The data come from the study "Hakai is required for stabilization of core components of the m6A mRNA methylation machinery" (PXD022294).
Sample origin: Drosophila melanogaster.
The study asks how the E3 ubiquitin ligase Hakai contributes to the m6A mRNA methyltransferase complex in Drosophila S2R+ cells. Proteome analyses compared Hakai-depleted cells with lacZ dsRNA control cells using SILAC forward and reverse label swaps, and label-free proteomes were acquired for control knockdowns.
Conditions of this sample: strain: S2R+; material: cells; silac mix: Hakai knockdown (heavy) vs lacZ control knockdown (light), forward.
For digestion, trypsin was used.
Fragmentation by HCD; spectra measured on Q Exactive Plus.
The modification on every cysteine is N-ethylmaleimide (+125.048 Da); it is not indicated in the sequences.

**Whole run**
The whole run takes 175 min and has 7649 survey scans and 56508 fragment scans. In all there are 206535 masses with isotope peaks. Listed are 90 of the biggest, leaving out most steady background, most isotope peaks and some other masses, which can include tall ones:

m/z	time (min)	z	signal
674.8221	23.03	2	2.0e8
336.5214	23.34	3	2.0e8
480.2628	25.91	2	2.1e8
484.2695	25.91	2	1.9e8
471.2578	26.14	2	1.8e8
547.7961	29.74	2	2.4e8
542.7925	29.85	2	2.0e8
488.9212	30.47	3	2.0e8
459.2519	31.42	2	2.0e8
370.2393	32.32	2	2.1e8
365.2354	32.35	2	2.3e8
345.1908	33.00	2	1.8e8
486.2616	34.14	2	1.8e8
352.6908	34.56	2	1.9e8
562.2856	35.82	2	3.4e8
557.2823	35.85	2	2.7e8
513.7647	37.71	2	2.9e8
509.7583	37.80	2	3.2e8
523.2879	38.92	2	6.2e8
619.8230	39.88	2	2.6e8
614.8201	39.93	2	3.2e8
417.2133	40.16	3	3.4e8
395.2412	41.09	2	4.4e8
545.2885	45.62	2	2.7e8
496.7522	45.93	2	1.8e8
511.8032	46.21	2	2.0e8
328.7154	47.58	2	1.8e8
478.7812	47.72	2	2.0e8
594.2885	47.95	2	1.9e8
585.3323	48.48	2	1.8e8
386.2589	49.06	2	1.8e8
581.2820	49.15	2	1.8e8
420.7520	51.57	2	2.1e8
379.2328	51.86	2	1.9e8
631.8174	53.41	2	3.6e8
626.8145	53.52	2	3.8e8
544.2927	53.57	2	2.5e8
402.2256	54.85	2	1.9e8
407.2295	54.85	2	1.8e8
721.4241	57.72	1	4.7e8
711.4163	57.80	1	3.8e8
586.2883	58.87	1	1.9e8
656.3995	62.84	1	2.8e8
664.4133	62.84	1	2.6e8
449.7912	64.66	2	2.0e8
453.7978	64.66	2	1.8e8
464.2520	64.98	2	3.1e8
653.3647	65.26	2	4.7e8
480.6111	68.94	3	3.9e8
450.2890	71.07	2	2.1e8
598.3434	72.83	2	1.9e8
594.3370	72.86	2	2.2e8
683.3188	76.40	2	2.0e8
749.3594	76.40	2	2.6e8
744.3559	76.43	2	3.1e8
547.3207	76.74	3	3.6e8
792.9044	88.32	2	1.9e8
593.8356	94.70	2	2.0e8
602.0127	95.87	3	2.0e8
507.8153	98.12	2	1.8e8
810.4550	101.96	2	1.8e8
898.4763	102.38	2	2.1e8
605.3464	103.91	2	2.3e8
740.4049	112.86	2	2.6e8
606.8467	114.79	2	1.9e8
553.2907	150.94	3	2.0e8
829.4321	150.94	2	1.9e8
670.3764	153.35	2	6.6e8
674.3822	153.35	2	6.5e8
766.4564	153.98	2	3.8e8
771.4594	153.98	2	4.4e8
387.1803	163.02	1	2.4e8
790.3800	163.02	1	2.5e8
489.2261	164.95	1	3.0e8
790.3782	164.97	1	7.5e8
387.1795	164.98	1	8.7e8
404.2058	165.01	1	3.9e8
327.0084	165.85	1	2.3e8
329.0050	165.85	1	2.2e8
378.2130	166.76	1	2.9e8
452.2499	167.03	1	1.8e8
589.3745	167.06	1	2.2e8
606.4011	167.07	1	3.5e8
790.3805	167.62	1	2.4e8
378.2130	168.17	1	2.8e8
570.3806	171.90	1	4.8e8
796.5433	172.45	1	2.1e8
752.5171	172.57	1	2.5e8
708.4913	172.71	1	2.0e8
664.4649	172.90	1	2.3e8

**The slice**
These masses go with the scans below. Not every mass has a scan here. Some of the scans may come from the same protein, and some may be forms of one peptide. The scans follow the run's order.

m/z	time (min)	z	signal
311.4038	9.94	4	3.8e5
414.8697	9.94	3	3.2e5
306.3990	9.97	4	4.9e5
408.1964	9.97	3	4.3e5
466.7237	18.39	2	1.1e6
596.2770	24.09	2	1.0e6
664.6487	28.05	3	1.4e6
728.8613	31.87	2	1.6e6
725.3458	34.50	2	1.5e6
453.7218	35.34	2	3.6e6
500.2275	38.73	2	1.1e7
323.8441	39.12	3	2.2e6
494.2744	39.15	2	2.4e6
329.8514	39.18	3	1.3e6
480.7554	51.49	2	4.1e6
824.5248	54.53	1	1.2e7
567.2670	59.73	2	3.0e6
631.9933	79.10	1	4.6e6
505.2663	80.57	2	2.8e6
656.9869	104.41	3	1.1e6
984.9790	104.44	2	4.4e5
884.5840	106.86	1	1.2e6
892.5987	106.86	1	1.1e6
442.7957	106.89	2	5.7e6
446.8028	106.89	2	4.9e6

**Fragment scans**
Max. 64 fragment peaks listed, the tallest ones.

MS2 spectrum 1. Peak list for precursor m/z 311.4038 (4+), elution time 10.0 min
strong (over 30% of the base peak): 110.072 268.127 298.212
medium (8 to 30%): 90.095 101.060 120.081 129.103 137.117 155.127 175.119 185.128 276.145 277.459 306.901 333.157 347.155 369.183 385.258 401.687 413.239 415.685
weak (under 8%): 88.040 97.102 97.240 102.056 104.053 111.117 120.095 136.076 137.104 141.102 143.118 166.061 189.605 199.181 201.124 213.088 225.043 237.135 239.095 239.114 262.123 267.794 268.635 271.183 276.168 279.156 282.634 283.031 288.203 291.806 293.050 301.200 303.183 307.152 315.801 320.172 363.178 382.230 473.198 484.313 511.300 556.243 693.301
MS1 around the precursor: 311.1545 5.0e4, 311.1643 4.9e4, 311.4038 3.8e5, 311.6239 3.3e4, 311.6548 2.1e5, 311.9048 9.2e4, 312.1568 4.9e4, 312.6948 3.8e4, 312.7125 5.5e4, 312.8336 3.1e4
Candidates:
1. HMR(+10.01)EEHDIR(+10.01), probability 0.98
Peak identities: imm D (88.040), imm E (102.056), imm M (104.053), imm H (110.072), y1 (185.128), b6^3 (277.459), b4^2 (282.634), y2 (298.212), prec-H2O^4 (306.901), prec-H2O^4 13C (307.152), b7^3 (315.801), b5^2 (347.155), y8^3 (369.183), y3 (413.239), b6^2 (415.685), b7^2 (473.198), internal MR(+10.01)EE (556.243), b5 (693.301)

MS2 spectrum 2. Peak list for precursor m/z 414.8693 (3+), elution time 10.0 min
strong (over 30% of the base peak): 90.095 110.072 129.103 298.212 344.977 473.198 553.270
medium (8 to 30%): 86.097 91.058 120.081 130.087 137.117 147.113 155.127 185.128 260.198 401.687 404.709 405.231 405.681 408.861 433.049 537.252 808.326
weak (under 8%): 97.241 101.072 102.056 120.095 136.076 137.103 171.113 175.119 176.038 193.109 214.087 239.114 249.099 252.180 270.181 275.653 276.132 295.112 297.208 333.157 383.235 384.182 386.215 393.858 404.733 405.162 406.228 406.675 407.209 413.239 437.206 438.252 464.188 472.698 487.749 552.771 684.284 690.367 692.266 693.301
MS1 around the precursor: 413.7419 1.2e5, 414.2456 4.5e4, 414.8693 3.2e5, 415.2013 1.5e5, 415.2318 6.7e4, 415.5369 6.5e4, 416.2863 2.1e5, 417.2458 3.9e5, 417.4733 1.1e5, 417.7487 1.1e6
Same neutral mass as scan 1, at another charge and at about the same time. The peaks in common include that scan's b5, b7^2, y1, y2 and y3.
Candidates:
1. HMR(+10.01)EEHDIR(+10.01), probability 0.99
Peak identities: imm L/I (86.097), imm E (102.056), imm H (110.072), y1 (185.128), y4^2 (275.653), y2 (298.212), b6-H2O^2 (406.675), prec-H2O^3 (408.861), y3 (413.239), b7-H2O^2 (464.188), b7^2 (473.198), y7^2 (487.749), y8^2 (553.270), b5 (693.301)

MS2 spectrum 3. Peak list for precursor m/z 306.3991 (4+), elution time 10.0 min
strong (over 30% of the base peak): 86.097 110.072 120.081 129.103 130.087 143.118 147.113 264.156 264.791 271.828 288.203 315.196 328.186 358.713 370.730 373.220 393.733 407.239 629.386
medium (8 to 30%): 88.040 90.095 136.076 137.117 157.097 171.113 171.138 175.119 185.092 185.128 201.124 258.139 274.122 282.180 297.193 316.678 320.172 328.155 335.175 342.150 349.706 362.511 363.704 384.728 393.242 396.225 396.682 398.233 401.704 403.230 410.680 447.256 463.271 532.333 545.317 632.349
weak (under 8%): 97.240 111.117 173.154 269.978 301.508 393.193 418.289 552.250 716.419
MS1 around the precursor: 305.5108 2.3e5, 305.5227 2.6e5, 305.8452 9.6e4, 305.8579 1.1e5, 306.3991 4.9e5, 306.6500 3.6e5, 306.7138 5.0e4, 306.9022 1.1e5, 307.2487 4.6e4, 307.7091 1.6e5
Candidates:
1. HMREEHDIR, probability 0.99
Peak identities: imm L/I (86.097), imm D (88.040), imm H (110.072), y1 (175.119), b6^3 (274.122), y2 (288.203), b5^2 (342.150), y8^3 (362.511), y3 (403.230), b6^2 (410.680)

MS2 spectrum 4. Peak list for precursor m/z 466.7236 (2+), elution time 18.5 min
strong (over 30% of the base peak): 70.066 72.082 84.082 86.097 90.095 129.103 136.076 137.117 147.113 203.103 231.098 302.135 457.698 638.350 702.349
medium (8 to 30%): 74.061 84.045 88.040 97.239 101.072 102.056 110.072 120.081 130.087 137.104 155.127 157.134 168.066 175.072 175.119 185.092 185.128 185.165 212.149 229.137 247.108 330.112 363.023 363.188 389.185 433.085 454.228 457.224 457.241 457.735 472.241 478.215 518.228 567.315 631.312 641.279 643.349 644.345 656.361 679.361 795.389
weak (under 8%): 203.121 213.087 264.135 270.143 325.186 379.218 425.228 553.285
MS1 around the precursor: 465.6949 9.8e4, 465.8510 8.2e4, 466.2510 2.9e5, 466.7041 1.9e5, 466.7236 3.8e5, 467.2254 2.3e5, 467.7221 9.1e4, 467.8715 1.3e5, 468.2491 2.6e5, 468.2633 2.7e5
Candidates:
1. TEALEGM(+15.99)R(+10.01), probability 0.99
Peak identities: a1 (74.061), imm E-H2O (84.045), imm L/I (86.097), imm E (102.056), y1 (185.128), a2 (203.103), b2-H2O (213.087), b2 (231.098), b3 (302.135), y3-CH4SO (325.186), y3 (389.185), y4-CH4SO (454.228), y4 (518.228), y5-CH4SO (567.315), y5 (631.312), y6-CH4SO (638.350), y6 (702.349)

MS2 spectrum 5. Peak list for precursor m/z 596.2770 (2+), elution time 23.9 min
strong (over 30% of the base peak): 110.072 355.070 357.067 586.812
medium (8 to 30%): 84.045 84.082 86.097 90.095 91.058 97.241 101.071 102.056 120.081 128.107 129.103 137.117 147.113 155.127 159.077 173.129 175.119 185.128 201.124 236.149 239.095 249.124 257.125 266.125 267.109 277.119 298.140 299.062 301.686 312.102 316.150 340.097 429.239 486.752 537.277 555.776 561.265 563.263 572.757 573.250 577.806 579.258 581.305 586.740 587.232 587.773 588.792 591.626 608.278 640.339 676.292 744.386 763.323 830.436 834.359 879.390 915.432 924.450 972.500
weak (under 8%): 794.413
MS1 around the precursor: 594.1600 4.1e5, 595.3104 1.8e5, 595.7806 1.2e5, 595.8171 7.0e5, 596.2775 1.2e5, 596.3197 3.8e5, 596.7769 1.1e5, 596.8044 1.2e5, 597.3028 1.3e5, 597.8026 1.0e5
Candidates:
1. FEQM(+15.99)EQEVK(+8.01), probability 0.30
Peak identities: imm E-H2O (84.045), imm Q (101.071), imm E (102.056), imm F (120.081), y1-H2O (137.117), y1 (155.127), a2 (249.124), b2 (277.119), prec-NH3^2 (587.773), y5 (640.339), y7 (915.432)

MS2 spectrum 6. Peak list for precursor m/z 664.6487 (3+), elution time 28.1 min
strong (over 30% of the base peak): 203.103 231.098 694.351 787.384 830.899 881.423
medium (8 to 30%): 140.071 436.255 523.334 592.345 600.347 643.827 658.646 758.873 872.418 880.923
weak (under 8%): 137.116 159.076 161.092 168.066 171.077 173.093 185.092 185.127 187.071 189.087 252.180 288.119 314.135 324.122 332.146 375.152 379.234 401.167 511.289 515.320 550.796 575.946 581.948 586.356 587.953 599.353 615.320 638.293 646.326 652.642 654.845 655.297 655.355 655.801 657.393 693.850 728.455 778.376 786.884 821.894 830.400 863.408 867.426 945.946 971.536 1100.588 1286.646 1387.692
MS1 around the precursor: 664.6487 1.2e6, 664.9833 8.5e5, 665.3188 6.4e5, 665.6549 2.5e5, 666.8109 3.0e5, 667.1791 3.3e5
Candidates:
1. TETSGETGEENEK(+8.01)GVGPPR(+10.01), probability 0.99
Peak identities: internal TG (159.076), internal TS-CO (161.092), internal TS-H2O (171.077), y1 (185.127), internal GE (187.071), internal TS (189.087), a2 (203.103), b2 (231.098), internal GET (288.119), b3-H2O (314.135), b3 (332.146), internal ETSG (375.152), y3 (379.234), b4-H2O (401.167), y4 (436.255), y10^2 (550.796), y17^3 (587.953), y6 (592.345), y11^2 (615.320), y12^2 (643.827), prec-H2O^3 (658.646), y13^2 (694.351), y7 (728.455), y14^2 (758.873), y15-H2O^2 (778.376), y15^2 (787.384), y16-H2O^2 (821.894), y16^2 (830.899), y17-H2O^2 (872.418), y17^2 (881.423), y18^2 (945.946), y9 (971.536), y10 (1100.588), y12 (1286.646), y13 (1387.692)

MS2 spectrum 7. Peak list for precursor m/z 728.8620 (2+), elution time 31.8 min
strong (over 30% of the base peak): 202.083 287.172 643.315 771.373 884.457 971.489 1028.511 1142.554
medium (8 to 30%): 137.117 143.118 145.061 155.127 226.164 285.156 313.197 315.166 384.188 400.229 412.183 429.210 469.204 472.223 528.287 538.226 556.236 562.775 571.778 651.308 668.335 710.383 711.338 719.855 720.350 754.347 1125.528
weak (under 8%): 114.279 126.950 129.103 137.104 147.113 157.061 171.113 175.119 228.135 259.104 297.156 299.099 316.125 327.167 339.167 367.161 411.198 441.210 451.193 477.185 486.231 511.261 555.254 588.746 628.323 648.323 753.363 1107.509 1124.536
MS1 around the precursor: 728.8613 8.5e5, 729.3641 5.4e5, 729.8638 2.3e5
Candidates:
1. SGGLNGSIQDQSSAK(+8.01), probability 0.99
Peak identities: y1-H2O (137.117), internal GL-CO (143.118), b2 (145.061), y1 (155.127), internal GL (171.113), b3 (202.083), y2 (226.164), internal LN (228.135), internal NGS (259.104), internal GLN (285.156), a4 (287.172), b4-H2O (297.156), y3 (313.197), b4 (315.166), y4 (400.229), b5-H2O (411.198), b5-NH3 (412.183), b5 (429.210), b6-NH3 (469.204), b6 (486.231), y5-NH3 (511.261), y5 (528.287), b7-H2O (555.254), b7-NH3 (556.236), y11-H2O^2 (562.775), y11^2 (571.778), y12^2 (628.323), y6 (643.315), y13-NH3^2 (648.323), b8-H2O (668.335), prec-H2O^2 (719.855), prec-NH3^2 (720.350), y7-H2O (753.363), y7-NH3 (754.347), y7 (771.373), y8 (884.457), y9 (971.489), y10 (1028.511), y11-H2O (1124.536), y11-NH3 (1125.528), y11 (1142.554)

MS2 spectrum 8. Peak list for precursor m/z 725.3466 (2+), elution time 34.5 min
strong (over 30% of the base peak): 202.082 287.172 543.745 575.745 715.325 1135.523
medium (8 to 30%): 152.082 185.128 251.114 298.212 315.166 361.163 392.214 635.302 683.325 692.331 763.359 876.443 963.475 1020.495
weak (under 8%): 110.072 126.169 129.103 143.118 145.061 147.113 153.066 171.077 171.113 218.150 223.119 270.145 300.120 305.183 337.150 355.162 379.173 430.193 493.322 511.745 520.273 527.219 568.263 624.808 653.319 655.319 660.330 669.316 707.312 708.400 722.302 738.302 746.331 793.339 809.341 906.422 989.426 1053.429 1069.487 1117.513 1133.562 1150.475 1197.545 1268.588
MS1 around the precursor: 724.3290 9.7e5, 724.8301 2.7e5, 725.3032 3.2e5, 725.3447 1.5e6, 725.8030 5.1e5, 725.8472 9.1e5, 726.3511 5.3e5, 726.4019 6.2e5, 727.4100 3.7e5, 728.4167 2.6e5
Relative to scan 7, the neutral mass is about 7.03 Da lighter. Shared peaks include scan 7's b2, b3 and b4. Shifted by that mass, divided by the ion's charge: scan 7's y11 to 1135.523, y11^2 to 568.263, y12^2 to 624.808.
Candidates:
1. SGGLN(+0.98)GSIQDQSSAK, probability 0.99
Peak identities: y1-H2O (129.103), internal GL-CO (143.118), b2 (145.061), y1 (147.113), internal GL (171.113), b3 (202.082), y2 (218.150), y3-H2O (287.172), y3 (305.183), b4 (315.166), y4 (392.214), b5 (430.193), y5 (520.273), y11^2 (568.263), y12^2 (624.808), y6 (635.302), y13^2 (653.319), b8-H2O (669.316), y7-NH3 (746.331), y7 (763.359), y8 (876.443), y9 (963.475), y10 (1020.495), y11-H2O (1117.513), y11 (1135.523)

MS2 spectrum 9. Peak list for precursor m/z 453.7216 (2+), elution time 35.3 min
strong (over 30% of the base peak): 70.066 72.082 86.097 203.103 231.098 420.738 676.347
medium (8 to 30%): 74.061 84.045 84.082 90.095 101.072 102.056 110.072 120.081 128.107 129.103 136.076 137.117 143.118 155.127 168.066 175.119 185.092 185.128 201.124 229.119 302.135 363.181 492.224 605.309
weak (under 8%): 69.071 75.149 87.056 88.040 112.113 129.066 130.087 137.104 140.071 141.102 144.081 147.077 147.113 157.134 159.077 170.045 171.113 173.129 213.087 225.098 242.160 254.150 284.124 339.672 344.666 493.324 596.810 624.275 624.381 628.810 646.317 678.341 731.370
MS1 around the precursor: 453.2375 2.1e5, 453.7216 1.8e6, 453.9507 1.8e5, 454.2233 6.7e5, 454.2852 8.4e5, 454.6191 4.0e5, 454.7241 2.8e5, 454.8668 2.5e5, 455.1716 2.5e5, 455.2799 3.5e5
Against scan 4, this peptide measures about 26.00 Da lighter. Shared peaks include scan 4's b2 and b3. Moved by the same mass: that scan's y3 to 363.181, y4 to 492.224, y5 to 605.309, y6 to 676.347.
Candidates:
1. TEALEGMR, probability 0.99
Peak identities: a1 (74.061), imm E-H2O (84.045), imm L/I (86.097), imm E (102.056), internal AL-CO (157.134), y1 (175.119), internal AL (185.128), a2 (203.103), b2-H2O (213.087), b2 (231.098), b3-H2O (284.124), b3 (302.135), y3 (363.181), y4 (492.224), y5 (605.309), y6 (676.347)

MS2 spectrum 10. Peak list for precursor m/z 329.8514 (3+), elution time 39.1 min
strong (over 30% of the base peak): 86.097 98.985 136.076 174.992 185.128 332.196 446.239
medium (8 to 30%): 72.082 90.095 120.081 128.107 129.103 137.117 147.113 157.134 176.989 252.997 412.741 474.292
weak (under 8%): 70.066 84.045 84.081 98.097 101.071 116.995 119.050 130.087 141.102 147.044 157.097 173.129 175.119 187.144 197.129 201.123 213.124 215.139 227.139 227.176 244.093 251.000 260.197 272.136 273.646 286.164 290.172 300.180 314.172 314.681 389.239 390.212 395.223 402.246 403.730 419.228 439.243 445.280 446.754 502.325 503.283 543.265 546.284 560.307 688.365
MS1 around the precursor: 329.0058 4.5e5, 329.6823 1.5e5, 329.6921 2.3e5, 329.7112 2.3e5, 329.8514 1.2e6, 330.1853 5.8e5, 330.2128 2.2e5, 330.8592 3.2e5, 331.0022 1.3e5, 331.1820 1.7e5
Candidates:
1. YK(+8.01)QDLFR(+10.01), probability 0.99
Peak identities: imm Q-NH3 (84.045), imm L/I (86.097), imm Q (101.071), imm F (120.081), imm Y (136.076), y1 (185.128), b4^2 (272.136), b2 (300.180), y2 (332.196), y6^2 (412.741), y3 (445.280), b4 (543.265), y4 (560.307), y5 (688.365)

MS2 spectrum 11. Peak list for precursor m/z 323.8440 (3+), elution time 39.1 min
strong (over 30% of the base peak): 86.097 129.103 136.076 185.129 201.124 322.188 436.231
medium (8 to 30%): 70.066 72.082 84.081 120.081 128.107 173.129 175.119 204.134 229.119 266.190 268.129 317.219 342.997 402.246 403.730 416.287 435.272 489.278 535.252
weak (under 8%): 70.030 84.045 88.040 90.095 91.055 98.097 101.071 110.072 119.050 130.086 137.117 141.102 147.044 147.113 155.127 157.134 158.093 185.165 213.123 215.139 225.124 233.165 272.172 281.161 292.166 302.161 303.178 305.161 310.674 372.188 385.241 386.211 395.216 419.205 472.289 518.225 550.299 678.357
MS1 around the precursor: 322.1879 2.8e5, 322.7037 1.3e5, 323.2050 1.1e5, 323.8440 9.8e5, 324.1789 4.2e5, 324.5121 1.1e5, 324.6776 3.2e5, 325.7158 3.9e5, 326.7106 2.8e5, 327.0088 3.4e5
Candidates:
1. YKQDLFR, probability 0.99
Peak identities: imm Q-NH3 (84.045), imm K-NH3 (84.081), imm L/I (86.097), imm D (88.040), imm Q (101.071), imm F (120.081), imm Y (136.076), y1-NH3 (158.093), y1 (175.119), internal DL-CO (201.124), internal DL (229.119), b4^2 (268.129), b2 (292.166), y2-NH3 (305.161), y2 (322.188), internal KQD (372.188), y6-NH3^2 (395.216), y6^2 (403.730), y3 (435.272), b4-NH3 (518.225), b4 (535.252), y4 (550.299), y5 (678.357)

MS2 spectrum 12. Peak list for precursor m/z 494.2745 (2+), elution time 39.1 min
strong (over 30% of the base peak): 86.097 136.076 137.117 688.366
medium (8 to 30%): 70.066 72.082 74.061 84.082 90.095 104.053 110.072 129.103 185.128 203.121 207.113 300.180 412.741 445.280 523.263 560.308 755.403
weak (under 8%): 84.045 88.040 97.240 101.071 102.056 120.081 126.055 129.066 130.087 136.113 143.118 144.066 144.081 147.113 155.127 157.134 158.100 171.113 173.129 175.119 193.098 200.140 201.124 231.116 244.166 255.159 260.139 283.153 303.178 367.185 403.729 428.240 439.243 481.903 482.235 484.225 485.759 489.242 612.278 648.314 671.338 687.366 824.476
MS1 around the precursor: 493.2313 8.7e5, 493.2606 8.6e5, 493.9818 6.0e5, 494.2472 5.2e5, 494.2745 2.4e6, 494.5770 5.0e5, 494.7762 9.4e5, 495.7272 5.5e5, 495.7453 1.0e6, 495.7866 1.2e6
The same neutral mass as scan 10, at another charge and at about the same time. The peaks in common include that scan's b2, y1, y3, y4, y5 and y6^2.
Candidates:
1. YK(+8.01)QDLFR(+10.01), probability 0.99
Peak identities: imm Q-NH3 (84.045), imm L/I (86.097), imm D (88.040), imm Q (101.071), imm F (120.081), imm Y (136.076), y1 (185.128), b2-NH3 (283.153), b2 (300.180), y6^2 (412.741), b3 (428.240), y3 (445.280), prec-NH3^2 (485.759), y4 (560.308), y5-NH3 (671.338), y5 (688.366), y6 (824.476)

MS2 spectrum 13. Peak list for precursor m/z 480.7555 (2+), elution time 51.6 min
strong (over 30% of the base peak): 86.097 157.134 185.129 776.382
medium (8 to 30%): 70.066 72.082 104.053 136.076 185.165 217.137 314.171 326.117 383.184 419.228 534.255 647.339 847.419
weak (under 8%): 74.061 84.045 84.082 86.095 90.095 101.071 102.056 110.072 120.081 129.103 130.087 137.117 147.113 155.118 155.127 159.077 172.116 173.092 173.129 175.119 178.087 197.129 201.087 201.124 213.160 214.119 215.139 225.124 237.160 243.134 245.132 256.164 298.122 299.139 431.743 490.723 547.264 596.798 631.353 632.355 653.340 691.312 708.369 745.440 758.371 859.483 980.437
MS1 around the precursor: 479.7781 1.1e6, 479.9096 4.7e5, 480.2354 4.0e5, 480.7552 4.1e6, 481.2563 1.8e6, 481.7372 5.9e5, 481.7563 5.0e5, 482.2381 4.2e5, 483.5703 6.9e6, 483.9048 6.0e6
Candidates:
1. LAEIDYAR(+10.01), probability 0.99
Peak identities: imm E-H2O (84.045), imm L/I (86.097), imm E (102.056), imm Y (136.076), a2 (157.134), internal AE-CO (173.092), b2 (185.129), internal AE (201.087), internal EI-CO (215.139), internal EI-H2O (225.124), internal EI (243.134), y2 (256.164), b3 (314.171), y3 (419.228), y4 (534.255), y5 (647.339), b7-H2O (758.371), b7 (776.382), y7 (847.419)

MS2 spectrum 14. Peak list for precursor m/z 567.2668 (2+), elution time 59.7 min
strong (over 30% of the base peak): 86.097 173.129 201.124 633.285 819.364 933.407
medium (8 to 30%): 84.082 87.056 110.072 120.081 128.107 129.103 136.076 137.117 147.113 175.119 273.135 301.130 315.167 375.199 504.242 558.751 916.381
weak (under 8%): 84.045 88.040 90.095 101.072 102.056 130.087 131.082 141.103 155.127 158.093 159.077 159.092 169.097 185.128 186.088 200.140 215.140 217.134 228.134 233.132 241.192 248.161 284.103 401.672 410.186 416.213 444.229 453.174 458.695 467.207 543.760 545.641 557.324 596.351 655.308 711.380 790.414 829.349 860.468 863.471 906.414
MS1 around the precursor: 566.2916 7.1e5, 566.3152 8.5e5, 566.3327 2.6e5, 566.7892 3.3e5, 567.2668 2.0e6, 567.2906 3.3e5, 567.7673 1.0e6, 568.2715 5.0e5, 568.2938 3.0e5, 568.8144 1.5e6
Candidates:
1. SLNWEEAER, probability 0.99
Peak identities: imm E-H2O (84.045), imm L/I (86.097), imm N (87.056), imm E (102.056), y1-NH3 (158.093), imm W (159.092), a2 (173.129), y1 (175.119), internal LN-CO (200.140), b2 (201.124), internal LN (228.134), internal NW-CO (273.135), internal NW (301.130), b3 (315.167), y3 (375.199), y6-NH3^2 (401.672), y6^2 (410.186), y7-NH3^2 (458.695), y7^2 (467.207), y4 (504.242), prec-NH3^2 (558.751), y5 (633.285), y6 (819.364), y7-NH3 (916.381), y7 (933.407)

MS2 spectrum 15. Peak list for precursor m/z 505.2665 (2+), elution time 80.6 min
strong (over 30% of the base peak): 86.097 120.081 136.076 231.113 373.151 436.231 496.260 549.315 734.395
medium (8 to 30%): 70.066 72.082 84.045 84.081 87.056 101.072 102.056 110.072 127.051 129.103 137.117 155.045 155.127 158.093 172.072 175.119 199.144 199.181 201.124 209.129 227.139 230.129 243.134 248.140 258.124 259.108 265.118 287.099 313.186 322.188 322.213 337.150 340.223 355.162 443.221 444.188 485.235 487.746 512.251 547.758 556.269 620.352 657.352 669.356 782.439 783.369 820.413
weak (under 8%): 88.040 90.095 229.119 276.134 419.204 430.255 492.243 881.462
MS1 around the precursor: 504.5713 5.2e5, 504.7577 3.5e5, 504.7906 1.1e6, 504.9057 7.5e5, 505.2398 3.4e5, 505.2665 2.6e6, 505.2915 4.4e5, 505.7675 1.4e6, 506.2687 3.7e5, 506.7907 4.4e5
Candidates:
1. QFNALNFR, probability 0.99
Peak identities: imm Q-NH3 (84.045), imm L/I (86.097), imm N (87.056), a1 (101.072), imm F (120.081), y1-NH3 (158.093), y1 (175.119), a2 (248.140), b2-H2O (258.124), b2-NH3 (259.108), b2 (276.134), y2 (322.188), b3-NH3 (373.151), y3-NH3 (419.204), y3 (436.231), b4-NH3 (444.188), prec-H2O^2 (496.260), y4 (549.315), y5 (620.352), y6 (734.395), y7 (881.462)
Likely co-fragmented peptide: GNDIEYYTIHMR (3+), giving b2 (172.072), b3 (287.099), y3 (443.221), y5 (657.352), y6 (820.413)

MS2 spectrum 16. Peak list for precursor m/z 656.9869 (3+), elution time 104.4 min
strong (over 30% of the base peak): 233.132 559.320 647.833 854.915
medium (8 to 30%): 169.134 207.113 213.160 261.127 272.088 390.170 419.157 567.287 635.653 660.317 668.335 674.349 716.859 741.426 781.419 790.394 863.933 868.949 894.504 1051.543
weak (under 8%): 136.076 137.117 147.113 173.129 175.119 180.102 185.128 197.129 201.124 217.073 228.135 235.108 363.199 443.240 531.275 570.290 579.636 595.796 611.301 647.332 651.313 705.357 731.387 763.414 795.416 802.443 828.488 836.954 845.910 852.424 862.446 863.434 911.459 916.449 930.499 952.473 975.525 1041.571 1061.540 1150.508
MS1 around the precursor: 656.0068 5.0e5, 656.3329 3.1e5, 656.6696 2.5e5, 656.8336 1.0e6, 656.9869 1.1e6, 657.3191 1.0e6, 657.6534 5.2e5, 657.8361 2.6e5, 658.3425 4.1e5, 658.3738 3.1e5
Candidates:
1. M(+15.99)IEFLEEMQKDPVTSR, probability 0.99
Peak identities: y1 (175.119), b2-CH4SO (197.129), a2 (233.132), b2 (261.127), y3 (363.199), b3 (390.170), y9^2 (531.275), y5 (559.320), y10^2 (595.796), prec-CH4SO^3 (635.653), prec-NH3^3 (651.313), y11^2 (660.317), y6 (674.349), y12^2 (716.859), y13^2 (790.394), y7 (802.443), y14-H2O^2 (845.910), y14^2 (854.915), y15^2 (911.459), y8 (930.499), y9 (1061.540)

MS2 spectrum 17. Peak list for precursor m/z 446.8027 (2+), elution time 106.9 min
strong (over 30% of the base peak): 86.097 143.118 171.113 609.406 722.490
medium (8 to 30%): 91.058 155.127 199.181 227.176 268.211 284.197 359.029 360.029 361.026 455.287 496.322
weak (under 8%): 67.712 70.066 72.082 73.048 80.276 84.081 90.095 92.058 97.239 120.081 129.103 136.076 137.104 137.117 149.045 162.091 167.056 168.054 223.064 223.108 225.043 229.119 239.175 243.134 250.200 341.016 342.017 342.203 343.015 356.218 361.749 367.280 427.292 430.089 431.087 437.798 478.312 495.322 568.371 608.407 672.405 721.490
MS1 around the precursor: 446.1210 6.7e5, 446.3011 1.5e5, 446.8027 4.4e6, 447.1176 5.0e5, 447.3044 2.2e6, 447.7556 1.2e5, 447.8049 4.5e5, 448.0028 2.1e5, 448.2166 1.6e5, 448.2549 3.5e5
Candidates:
1. GLLLEVIK(+8.01), probability 0.99
Peak identities: imm V (72.082), imm L/I (86.097), y1-H2O (137.117), a2 (143.118), y1 (155.127), b2 (171.113), internal LL-CO (199.181), internal LL (227.176), internal EV (229.119), internal LE (243.134), y2-H2O (250.200), y2 (268.211), b3 (284.197), internal LEV (342.203), internal LLE (356.218), y6^2 (361.749), y3 (367.280), prec-H2O^2 (437.798), internal LLEV (455.287), y4-H2O (478.312), y4 (496.322), y5 (609.406), y6 (722.490)

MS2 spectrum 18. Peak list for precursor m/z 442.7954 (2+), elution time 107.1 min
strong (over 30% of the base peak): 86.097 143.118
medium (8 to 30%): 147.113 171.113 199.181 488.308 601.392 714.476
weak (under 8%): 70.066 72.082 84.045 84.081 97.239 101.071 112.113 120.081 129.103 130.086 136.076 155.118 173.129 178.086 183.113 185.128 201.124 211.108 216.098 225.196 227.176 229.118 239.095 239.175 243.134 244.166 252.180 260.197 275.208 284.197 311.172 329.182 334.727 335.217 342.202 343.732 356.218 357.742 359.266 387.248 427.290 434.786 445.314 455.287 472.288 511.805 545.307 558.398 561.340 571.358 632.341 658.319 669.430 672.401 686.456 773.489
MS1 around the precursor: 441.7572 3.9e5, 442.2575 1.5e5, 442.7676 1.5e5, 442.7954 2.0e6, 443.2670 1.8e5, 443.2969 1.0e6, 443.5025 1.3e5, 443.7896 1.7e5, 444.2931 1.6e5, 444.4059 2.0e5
Relative to scan 17, the neutral mass is about 8.01 Da lighter. The peaks in common include scan 17's b2 and b3. Shifted by that mass: that scan's y1 to 147.113, y2 to 260.197, y3 to 359.266, y4 to 488.308, y5 to 601.392.
Candidates:
1. GLLLEVIK, probability 0.99
Peak identities: imm V (72.082), imm E-H2O (84.045), imm K-NH3 (84.081), imm L/I (86.097), y1-H2O (129.103), y1-NH3 (130.086), a2 (143.118), y1 (147.113), b2 (171.113), internal LL-CO (199.181), internal EV-CO (201.124), internal EV-H2O (211.108), internal LL (227.176), internal EV (229.118), internal LE (243.134), y2 (260.197), b3 (284.197), internal LEV (342.202), internal LLE (356.218), y6^2 (357.742), y3 (359.266), internal LLEV (455.287), y4 (488.308), y5 (601.392), y6 (714.476)

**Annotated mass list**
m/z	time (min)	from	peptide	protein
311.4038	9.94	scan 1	HMR(+10.01)EEHDIR(+10.01)	Regulatory protein zeste (Q9W140)
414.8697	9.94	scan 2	HMR(+10.01)EEHDIR(+10.01)	Regulatory protein zeste (Q9W140)
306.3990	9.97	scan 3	HMREEHDIR	Regulatory protein zeste (Q9W140)
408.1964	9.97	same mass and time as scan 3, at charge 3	HMREEHDIR	Regulatory protein zeste (Q9W140)
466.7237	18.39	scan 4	TEALEGM(+15.99)R(+10.01)	Regulatory protein zeste (Q9W140)
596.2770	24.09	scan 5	FEQM(+15.99)EQEVK(+8.01) (only a guess)	Regulatory protein zeste (Q9W140), if the peptide is right
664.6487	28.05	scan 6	TETSGETGEENEK(+8.01)GVGPPR(+10.01)	Regulatory protein zeste (Q9W140)
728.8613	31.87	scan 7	SGGLNGSIQDQSSAK(+8.01)	Regulatory protein zeste (Q9W140)
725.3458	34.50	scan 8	SGGLN(+0.98)GSIQDQSSAK	Regulatory protein zeste (Q9W140)
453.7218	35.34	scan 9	TEALEGMR	Regulatory protein zeste (Q9W140)
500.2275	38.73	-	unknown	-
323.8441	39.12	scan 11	YKQDLFR	Regulatory protein zeste (Q9W140)
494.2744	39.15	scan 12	YK(+8.01)QDLFR(+10.01)	Regulatory protein zeste (Q9W140)
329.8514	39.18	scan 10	YK(+8.01)QDLFR(+10.01)	Regulatory protein zeste (Q9W140)
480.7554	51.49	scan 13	LAEIDYAR(+10.01)	Regulatory protein zeste (Q9W140)
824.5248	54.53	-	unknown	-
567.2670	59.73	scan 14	SLNWEEAER	Regulatory protein zeste (Q9W140)
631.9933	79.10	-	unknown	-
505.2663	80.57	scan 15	QFNALNFR	Regulatory protein zeste (Q9W140)
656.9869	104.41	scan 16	M(+15.99)IEFLEEMQKDPVTSR	Regulatory protein zeste (Q9W140)
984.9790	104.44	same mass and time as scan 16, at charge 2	M(+15.99)IEFLEEMQKDPVTSR	Regulatory protein zeste (Q9W140)
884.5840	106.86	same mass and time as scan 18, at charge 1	GLLLEVIK	Regulatory protein zeste (Q9W140)
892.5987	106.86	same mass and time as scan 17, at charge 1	GLLLEVIK(+8.01)	Regulatory protein zeste (Q9W140)
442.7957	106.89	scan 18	GLLLEVIK	Regulatory protein zeste (Q9W140)
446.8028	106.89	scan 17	GLLLEVIK(+8.01)	Regulatory protein zeste (Q9W140)

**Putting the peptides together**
- Scans 1, 2, 3, 4, 6, 7, 8, 9, 10, 11, 12, 13, 14, 15, 16, 17 and 18: 10 peptides of Regulatory protein zeste (Dmel\CG3548, Q9W140). These scans cover residues 68-84, 113-120, 149-172, 262-280, 331-337, 344-351, 382-390 and 409-423 of its 453 residues. Scan 5 may belong here too.